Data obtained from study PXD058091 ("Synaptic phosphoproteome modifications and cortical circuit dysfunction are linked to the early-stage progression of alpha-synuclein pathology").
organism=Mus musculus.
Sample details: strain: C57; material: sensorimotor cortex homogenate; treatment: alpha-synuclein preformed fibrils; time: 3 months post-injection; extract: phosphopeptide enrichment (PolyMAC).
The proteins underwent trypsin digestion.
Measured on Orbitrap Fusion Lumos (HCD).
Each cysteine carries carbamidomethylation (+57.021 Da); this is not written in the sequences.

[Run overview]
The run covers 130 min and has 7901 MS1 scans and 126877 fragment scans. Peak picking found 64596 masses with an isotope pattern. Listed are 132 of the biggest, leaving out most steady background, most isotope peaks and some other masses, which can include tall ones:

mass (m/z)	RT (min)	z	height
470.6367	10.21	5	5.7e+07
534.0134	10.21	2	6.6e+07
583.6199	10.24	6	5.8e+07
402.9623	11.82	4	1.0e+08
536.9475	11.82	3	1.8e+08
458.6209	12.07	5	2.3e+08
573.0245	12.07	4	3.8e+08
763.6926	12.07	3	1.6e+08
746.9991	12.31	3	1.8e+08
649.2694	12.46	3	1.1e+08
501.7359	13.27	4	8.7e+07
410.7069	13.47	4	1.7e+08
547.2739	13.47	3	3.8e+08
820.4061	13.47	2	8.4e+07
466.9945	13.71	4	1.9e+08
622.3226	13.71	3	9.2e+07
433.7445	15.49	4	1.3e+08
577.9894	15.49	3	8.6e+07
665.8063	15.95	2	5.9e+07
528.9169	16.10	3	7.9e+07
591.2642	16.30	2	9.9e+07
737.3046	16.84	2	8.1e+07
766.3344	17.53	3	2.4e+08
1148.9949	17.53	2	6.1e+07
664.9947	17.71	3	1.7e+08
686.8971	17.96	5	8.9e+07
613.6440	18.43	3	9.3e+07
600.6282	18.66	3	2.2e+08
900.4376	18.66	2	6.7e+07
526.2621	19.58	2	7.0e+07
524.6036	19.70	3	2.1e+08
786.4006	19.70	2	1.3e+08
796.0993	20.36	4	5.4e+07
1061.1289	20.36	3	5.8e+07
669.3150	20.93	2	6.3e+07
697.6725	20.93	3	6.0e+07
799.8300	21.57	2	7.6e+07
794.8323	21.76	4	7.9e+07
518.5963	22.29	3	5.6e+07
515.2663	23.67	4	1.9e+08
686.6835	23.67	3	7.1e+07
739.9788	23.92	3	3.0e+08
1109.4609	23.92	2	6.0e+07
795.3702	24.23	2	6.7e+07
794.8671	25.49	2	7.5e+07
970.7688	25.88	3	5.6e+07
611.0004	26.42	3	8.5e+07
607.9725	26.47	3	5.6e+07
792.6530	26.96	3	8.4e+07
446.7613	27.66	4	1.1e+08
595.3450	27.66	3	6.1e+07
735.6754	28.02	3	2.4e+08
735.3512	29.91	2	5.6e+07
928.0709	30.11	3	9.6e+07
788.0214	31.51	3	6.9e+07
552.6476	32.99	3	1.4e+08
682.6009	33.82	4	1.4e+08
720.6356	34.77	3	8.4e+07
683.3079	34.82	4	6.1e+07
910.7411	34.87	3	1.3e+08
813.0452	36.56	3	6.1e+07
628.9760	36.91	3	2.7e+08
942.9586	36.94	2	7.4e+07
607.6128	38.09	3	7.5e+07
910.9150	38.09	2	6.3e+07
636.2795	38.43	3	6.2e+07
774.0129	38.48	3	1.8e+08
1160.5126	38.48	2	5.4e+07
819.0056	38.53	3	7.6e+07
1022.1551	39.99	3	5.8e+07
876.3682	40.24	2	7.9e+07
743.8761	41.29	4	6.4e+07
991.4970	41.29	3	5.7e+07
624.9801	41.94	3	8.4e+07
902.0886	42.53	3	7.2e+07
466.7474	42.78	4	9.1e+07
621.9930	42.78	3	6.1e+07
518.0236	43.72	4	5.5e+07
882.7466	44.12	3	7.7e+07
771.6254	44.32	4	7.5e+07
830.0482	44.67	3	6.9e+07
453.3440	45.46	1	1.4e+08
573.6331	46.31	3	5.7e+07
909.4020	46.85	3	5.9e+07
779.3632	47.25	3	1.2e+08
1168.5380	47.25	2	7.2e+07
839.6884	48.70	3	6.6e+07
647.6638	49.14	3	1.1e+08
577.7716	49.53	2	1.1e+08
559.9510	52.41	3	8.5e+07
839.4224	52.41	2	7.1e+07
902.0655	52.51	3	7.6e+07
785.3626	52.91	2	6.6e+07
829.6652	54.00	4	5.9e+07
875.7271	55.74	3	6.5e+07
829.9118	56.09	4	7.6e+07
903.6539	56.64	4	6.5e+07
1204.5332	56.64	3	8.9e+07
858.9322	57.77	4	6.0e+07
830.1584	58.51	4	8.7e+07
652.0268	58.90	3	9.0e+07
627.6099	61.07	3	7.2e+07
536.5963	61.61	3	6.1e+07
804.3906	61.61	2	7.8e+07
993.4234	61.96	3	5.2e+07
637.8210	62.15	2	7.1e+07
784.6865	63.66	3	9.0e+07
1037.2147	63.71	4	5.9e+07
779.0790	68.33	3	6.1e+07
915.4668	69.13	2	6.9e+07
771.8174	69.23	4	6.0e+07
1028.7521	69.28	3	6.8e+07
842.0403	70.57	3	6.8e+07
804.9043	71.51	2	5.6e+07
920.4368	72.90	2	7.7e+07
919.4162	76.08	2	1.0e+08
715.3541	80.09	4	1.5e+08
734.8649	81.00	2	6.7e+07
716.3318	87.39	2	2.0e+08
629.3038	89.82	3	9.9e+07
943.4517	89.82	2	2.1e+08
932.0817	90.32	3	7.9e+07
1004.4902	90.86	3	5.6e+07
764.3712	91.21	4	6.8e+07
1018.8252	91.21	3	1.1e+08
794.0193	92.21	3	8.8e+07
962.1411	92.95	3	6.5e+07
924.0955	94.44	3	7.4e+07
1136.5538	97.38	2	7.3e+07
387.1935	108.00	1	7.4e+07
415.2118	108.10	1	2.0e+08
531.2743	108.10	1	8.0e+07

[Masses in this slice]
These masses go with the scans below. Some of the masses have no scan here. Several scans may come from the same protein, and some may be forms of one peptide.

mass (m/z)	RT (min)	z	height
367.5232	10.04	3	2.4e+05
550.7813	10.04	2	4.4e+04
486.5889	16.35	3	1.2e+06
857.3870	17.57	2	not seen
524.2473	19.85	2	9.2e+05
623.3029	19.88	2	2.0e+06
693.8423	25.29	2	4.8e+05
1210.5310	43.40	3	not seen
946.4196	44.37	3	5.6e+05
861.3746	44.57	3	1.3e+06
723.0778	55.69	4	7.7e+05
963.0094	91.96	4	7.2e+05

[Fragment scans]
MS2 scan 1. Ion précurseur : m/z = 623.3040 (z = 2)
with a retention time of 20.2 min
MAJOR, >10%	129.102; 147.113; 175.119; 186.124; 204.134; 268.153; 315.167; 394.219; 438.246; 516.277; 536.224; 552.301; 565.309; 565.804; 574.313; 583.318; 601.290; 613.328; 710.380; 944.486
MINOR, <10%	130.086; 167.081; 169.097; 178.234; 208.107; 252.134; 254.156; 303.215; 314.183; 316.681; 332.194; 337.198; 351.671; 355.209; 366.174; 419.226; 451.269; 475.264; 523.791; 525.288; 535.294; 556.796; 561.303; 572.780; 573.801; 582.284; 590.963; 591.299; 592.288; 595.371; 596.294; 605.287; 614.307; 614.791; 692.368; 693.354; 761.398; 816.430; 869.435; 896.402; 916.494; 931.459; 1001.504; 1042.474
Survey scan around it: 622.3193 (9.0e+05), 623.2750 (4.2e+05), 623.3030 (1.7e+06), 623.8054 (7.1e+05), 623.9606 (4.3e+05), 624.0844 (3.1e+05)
Proposed sequence: TPRT[Phospho]PPPSQGK
Probability: 0.99
Protein: Myelin basic protein (Mbp, P04370)
Ion assignments:
129.102	y_1-H2O
130.086	y_1-NH3
147.113	y_1
186.124	y_2-H2O
204.134	y_2
268.153	b_5-H3PO4++
314.183	y_3-H2O
315.167	y_3-NH3
316.681	b_6-H3PO4++
332.194	y_3
337.198	b_3-H2O
355.209	b_3
419.226	y_4
438.246	b_4-H3PO4
475.264	y_9-H3PO4++
516.277	y_5
523.791	y_10-H3PO4++
535.294	b_5-H3PO4
536.224	b_4
572.780	y_10++
574.313	prec-H3PO4++
613.328	y_6
614.791	prec-NH3++
692.368	y_7-H2O
693.354	y_7-NH3
710.380	y_7
816.430	b_8-H3PO4
896.402	b_8-H2O
944.486	b_9-H3PO4
1001.504	b_10-H3PO4
1042.474	b_9

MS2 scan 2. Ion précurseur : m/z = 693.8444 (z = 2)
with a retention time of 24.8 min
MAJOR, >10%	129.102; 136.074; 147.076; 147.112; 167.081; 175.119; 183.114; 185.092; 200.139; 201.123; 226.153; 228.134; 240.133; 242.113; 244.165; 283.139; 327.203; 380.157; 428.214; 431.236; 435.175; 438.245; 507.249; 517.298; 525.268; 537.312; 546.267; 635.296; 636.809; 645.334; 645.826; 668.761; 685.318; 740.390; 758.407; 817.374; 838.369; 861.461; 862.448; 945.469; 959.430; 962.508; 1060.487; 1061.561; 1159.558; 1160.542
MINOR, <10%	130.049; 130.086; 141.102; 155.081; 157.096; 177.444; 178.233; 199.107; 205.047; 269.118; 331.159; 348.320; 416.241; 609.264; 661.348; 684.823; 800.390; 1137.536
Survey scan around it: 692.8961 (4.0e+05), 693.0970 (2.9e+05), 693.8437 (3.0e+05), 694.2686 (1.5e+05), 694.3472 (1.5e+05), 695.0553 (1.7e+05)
Proposed sequence: NIVTPRT[Phospho]PPPSQ
Probability: 0.98
Protein: Myelin basic protein (Mbp, P04370)
Ion assignments:
130.049	y_1-NH3
147.076	y_1
200.139	a_2
228.134	b_2
327.203	b_3
331.159	y_3
428.214	y_4
431.236	y_8-H3PO4++
435.175	int. PRT[Phospho]
507.249	y_5-H2O
525.268	y_5
636.809	y_11++
685.318	prec-NH3++
861.461	y_8-H3PO4
959.430	y_8
962.508	y_9-H3PO4
1060.487	y_9
1061.561	y_10-H3PO4
1159.558	y_10

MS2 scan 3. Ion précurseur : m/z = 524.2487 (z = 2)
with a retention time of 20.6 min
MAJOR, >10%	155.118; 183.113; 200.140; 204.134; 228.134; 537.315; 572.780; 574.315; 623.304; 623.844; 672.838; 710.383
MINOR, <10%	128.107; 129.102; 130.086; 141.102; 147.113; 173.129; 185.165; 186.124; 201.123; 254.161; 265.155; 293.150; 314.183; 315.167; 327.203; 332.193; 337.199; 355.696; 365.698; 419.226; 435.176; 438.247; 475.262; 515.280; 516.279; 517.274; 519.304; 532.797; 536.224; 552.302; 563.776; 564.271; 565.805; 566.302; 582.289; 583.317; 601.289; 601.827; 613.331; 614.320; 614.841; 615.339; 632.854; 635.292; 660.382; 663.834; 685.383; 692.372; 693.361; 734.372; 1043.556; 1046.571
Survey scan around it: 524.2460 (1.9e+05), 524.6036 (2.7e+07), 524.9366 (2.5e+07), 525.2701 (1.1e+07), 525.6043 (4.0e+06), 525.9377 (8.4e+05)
Compared with scan 1, this peptide measures about 198.11 Da lighter. The two peak together, so the shorter may have broken off the longer in the ion source. Recurring here: that scan's y_1, y_2, y_3, y_4, y_5, y_6 and y_7.
Proposed sequence: RT[Phospho]PPPSQGK
Probability: 0.90
Protein: Myelin basic protein (Mbp, P04370)
Ion assignments:
129.102	y_1-H2O
130.086	y_1-NH3
147.113	y_1
186.124	y_2-H2O
204.134	y_2
314.183	y_3-H2O
315.167	y_3-NH3
332.193	y_3
337.199	b_3-H3PO4
355.696	y_7++
419.226	y_4
435.176	b_3
475.262	prec-H3PO4++
516.279	y_5
613.331	y_6
692.372	y_7-H2O
693.361	y_7-NH3
710.383	y_7

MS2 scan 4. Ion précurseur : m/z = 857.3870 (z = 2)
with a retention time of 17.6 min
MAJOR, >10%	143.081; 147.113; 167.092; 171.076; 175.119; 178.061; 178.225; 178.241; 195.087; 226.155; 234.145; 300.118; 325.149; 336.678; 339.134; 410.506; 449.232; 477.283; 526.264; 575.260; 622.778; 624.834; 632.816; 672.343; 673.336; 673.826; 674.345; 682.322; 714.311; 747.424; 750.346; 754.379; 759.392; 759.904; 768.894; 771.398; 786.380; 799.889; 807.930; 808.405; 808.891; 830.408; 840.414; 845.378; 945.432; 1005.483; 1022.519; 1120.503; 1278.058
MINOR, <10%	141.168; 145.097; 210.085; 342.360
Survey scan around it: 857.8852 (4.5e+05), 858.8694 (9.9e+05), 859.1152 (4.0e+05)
Proposed sequence: AAQPKS[Phospho]LS[Phospho]PPQSQSK
Probability: 0.98
Protein: BAR/IMD domain-containing adapter protein 2 (Baiap2, Q8BKX1)
Ion assignments:
143.081	b_2
147.113	y_1
234.145	y_2
449.232	y_4
673.336	y_12-H3PO4++
674.345	y_6
754.379	y_7-NH3
771.398	y_7
808.405	prec-H3PO4++
840.414	y_8-H3PO4
845.378	b_8-H3PO4
1120.503	y_10-H3PO4

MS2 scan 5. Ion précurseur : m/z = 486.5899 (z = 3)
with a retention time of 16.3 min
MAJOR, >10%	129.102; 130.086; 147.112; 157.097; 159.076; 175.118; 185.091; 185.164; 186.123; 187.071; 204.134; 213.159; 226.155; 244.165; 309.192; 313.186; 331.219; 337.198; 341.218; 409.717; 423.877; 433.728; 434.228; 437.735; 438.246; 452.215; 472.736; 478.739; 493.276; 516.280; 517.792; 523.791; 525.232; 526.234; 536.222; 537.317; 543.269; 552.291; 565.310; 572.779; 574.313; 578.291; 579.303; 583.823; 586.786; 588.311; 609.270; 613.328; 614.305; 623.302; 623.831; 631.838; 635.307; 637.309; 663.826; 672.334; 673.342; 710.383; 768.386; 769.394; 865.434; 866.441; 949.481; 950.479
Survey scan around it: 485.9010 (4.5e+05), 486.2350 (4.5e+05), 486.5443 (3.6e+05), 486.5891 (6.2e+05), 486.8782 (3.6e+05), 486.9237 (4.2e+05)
Relative to scan 1, this peptide measures about 212.15 Da heavier. The peaks in common include scan 1's y_1, y_2, y_5, y_6, y_7 and y_10++.
Proposed sequence: IVTPRT[Phospho]PPPSQGK
Probability: 0.98
Protein: Myelin basic protein (Mbp, P04370)
Ion assignments:
129.102	y_1-H2O
130.086	y_1-NH3
147.112	y_1
185.164	a_2
186.123	y_2-H2O
204.134	y_2
213.159	b_2
516.280	y_5
523.791	y_10-H3PO4++
536.222	int. TPRT[Phospho]
572.779	y_10++
574.313	y_11-H3PO4++
613.328	y_6
623.302	y_11++
663.826	y_12-H2O++
710.383	y_7

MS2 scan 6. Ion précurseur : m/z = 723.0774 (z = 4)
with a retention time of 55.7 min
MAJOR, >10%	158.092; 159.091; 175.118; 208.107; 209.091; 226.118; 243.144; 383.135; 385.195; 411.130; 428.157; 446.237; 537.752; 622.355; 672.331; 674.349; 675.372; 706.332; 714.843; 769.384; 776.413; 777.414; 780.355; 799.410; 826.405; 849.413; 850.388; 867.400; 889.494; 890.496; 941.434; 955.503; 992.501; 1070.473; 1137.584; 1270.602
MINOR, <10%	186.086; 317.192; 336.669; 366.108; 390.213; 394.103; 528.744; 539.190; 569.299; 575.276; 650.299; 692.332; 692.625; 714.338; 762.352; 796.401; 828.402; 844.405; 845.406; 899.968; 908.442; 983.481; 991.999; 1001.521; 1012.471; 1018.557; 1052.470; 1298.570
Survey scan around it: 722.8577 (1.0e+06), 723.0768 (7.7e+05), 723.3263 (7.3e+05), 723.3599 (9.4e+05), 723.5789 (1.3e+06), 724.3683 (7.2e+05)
Proposed sequence: NKFGS[Phospho]ADNIAHLKDPMEDGPPEEAAR
Probability: 0.90
Protein: Transmembrane and coiled-coil domains protein 2 (Tmcc2, Q80W04)
Ion assignments:
158.092	y_1-NH3
175.118	y_1
226.118	b_2-NH3
243.144	b_2
317.192	y_3
336.669	y_6++
385.195	y_7++
390.213	b_3
446.237	y_4
575.276	y_5
650.299	b_17+++
672.331	y_6
762.352	y_14-H2O++
769.384	y_7
826.405	y_8
941.434	y_9
1052.470	y_10-H2O
1070.473	y_10
1298.570	y_12

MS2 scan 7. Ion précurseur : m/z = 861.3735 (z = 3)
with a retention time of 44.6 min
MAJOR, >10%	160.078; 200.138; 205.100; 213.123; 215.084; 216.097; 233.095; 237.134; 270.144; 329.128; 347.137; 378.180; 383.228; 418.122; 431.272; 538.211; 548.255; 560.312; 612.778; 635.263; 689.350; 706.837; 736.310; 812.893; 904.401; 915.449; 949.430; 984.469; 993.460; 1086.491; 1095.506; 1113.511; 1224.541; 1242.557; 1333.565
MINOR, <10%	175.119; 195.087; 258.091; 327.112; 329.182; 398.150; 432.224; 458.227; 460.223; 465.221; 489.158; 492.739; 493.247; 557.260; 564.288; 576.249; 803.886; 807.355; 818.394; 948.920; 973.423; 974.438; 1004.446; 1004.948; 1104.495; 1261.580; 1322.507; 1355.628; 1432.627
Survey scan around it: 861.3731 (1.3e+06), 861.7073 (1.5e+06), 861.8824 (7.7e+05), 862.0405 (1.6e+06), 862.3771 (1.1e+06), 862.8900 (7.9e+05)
Proposed sequence: MTNLQAAQGHVSCLS[Phospho]PATPCCAK
Probability: 0.95
Protein: Adhesion G protein-coupled receptor A1 (Adgra1, Q8C4G9)
Ion assignments:
200.138	y_2-H2O
205.100	a_2
215.084	b_2-H2O
233.095	b_2
270.144	int. PAT
329.128	b_3-H2O
329.182	int. TNL
347.137	b_3
378.180	y_3
418.122	int. PCC
432.224	a_4
460.223	b_4
489.158	int. PCCA
538.211	y_4
635.263	y_5
736.310	y_6
807.355	y_7
904.401	y_8
915.449	b_9
948.920	y_18-H3PO4++
949.430	y_18-H3PO4++ iso1
973.423	y_9-H3PO4
974.438	b_18++
1086.491	y_10-H3PO4
1333.565	y_12-H3PO4
1432.627	y_13-H3PO4

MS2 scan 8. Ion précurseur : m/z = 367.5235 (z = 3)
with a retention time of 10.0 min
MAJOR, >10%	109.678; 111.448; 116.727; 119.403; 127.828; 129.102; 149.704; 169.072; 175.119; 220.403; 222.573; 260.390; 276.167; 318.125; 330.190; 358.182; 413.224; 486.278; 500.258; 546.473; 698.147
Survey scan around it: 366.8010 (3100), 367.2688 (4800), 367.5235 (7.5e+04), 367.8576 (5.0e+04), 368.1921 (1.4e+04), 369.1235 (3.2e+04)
Proposed sequence: RGSGKDSHTR
Probability: 0.99
Protein: Myelin basic protein (Mbp, P04370)
Ion assignments:
175.119	y_1
276.167	y_2
330.190	a_4
358.182	b_4
413.224	y_3
486.278	b_5
500.258	y_4

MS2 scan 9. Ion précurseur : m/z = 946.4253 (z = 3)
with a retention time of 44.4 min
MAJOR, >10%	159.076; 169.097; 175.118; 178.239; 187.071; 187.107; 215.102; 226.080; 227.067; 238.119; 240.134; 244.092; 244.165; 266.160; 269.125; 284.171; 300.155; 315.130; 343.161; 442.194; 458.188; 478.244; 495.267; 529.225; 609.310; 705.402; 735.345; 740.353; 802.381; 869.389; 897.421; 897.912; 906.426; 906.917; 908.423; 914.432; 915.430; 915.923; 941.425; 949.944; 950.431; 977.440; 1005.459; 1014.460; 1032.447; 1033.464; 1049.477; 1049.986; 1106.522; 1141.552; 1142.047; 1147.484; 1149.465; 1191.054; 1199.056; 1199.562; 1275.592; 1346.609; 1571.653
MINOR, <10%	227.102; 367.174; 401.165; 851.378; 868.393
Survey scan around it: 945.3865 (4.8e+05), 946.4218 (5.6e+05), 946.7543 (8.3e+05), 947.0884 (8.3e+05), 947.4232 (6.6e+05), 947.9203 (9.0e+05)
Proposed sequence: DVQDAIAQS[Phospho]PEKEAKDYEMNPNHK
Probability: 0.99
Protein: SAFB-like transcription modulator (Sltm, Q8CH25)
Ion assignments:
159.076	int. DA-CO
187.071	int. DA
187.107	a_2
215.102	b_2
227.102	int. PE
244.092	int. QD
266.160	y_2-H2O
284.171	y_2
300.155	int. DAI
315.130	int. QDA
343.161	b_3
458.188	b_4
478.244	y_4-NH3
495.267	y_4
529.225	b_5
609.310	y_5
740.353	y_6
802.381	y_13++
851.378	y_7-H2O
869.389	y_7
906.426	y_15-H2O++
906.917	y_15-NH3++
915.430	y_15++
915.923	y_15++ iso1
949.944	y_16-H3PO4++
1049.477	y_18-H3PO4++
1049.986	y_18-H3PO4++ iso1
1141.552	y_20-H3PO4++
1142.047	y_20-H3PO4++ iso1
1147.484	y_9
1199.056	y_21-H3PO4++
1199.562	y_21-H3PO4++ iso1
1346.609	y_11

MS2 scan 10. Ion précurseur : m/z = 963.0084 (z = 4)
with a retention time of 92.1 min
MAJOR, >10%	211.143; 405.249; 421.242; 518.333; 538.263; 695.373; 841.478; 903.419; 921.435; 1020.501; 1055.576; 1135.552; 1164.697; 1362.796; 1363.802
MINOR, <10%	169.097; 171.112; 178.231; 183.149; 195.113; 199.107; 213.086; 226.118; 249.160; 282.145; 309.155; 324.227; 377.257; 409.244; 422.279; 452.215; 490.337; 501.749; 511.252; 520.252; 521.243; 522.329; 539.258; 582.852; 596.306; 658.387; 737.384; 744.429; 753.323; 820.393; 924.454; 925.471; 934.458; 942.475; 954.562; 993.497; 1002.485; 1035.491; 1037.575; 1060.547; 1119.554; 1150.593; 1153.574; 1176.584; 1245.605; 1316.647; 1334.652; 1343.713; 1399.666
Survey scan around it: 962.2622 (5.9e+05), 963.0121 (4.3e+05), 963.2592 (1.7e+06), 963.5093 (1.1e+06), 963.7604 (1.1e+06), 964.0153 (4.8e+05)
Proposed sequence: AS[Phospho]PATQPPPLLPPSTPGPDATVVGSAPTPLLPPSATAAVK
Probability: 0.50
Alternatives: ASPAT[Phospho]QPPPLLPPSTPGPDATVVGSAPTPLLPPSATAAVK (0.10); none of these (0.40)
Protein: KH domain-containing, RNA-binding, signal transduction-associated protein 1 (Khdrbs1, Q60749), if the peptide is right
Ion assignments (best match):
282.145	int. PPS
309.155	b_4-H3PO4
324.227	int. PLL
405.249	int. PPPL
409.244	int. PTPL
421.242	y_9++
518.333	int. PPPLL
522.329	int. PTPLL
538.263	b_6-H3PO4
582.852	y_12++
744.429	y_8
841.478	y_9
954.562	y_10
1135.552	b_11-H2O
1153.574	b_11
1164.697	y_12
1362.796	y_14
1363.802	y_14 iso1

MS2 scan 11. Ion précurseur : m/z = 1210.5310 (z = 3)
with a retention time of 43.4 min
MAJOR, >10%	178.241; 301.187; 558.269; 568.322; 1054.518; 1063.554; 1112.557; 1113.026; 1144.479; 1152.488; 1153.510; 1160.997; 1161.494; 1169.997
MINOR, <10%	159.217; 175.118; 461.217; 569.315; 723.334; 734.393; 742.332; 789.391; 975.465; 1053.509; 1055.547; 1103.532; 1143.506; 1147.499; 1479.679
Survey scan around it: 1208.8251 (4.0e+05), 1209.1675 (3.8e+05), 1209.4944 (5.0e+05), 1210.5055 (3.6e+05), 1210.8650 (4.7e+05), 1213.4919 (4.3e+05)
Proposed sequence: GDTSTTKPGAHPTLDANGDALGHTACLQDS[Phospho]PCPGK selected as M+2
Probability: 0.25
Alternatives: GDTSTTKPGAHPTLDAN[Deamidated]GDALGHT[Phospho]ACLQDSPCPGK selected as M+1 (0.10); GDTSTTKPGAHPT[Phospho]LDANGDALGHTACLQDSPCPGK selected as M+2 (0.10); none of these (0.55)
Protein: Adhesion G protein-coupled receptor A1 (Adgra1, Q8C4G9), if the peptide is right
Ion assignments (best match):
301.187	y_3
461.217	y_4
558.269	y_5

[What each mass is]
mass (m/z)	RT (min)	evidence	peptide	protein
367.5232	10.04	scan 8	RGSGKDSHTR	Mbp
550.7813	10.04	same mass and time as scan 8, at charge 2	RGSGKDSHTR	Mbp
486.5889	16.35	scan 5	IVTPRT[Phospho]PPPSQGK	Mbp
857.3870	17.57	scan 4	AAQPKS[Phospho]LS[Phospho]PPQSQSK	Baiap2
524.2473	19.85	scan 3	RT[Phospho]PPPSQGK	Mbp
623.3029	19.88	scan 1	TPRT[Phospho]PPPSQGK	Mbp
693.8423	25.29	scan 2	NIVTPRT[Phospho]PPPSQ	Mbp
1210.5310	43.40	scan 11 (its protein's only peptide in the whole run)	GDTSTTKPGAHPTLDANGDALGHTACLQDS[Phospho]PCPGK selected as M+2 (only a guess)	Adgra1, if the peptide is right (rests on one peptide)
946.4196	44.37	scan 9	DVQDAIAQS[Phospho]PEKEAKDYEMNPNHK	Sltm
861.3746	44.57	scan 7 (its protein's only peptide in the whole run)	MTNLQAAQGHVSCLS[Phospho]PATPCCAK	Adgra1 (rests on one peptide)
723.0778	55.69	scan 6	NKFGS[Phospho]ADNIAHLKDPMEDGPPEEAAR	Tmcc2
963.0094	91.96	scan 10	AS[Phospho]PATQPPPLLPPSTPGPDATVVGSAPTPLLPPSATAAVK (only a guess)	Khdrbs1, if the peptide is right

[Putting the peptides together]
- Scans 1, 2, 3, 5 and 8: 5 peptides of Myelin basic protein (Mbp, P04370). These scans cover residues 186-195 and 223-236 of its 250 residues.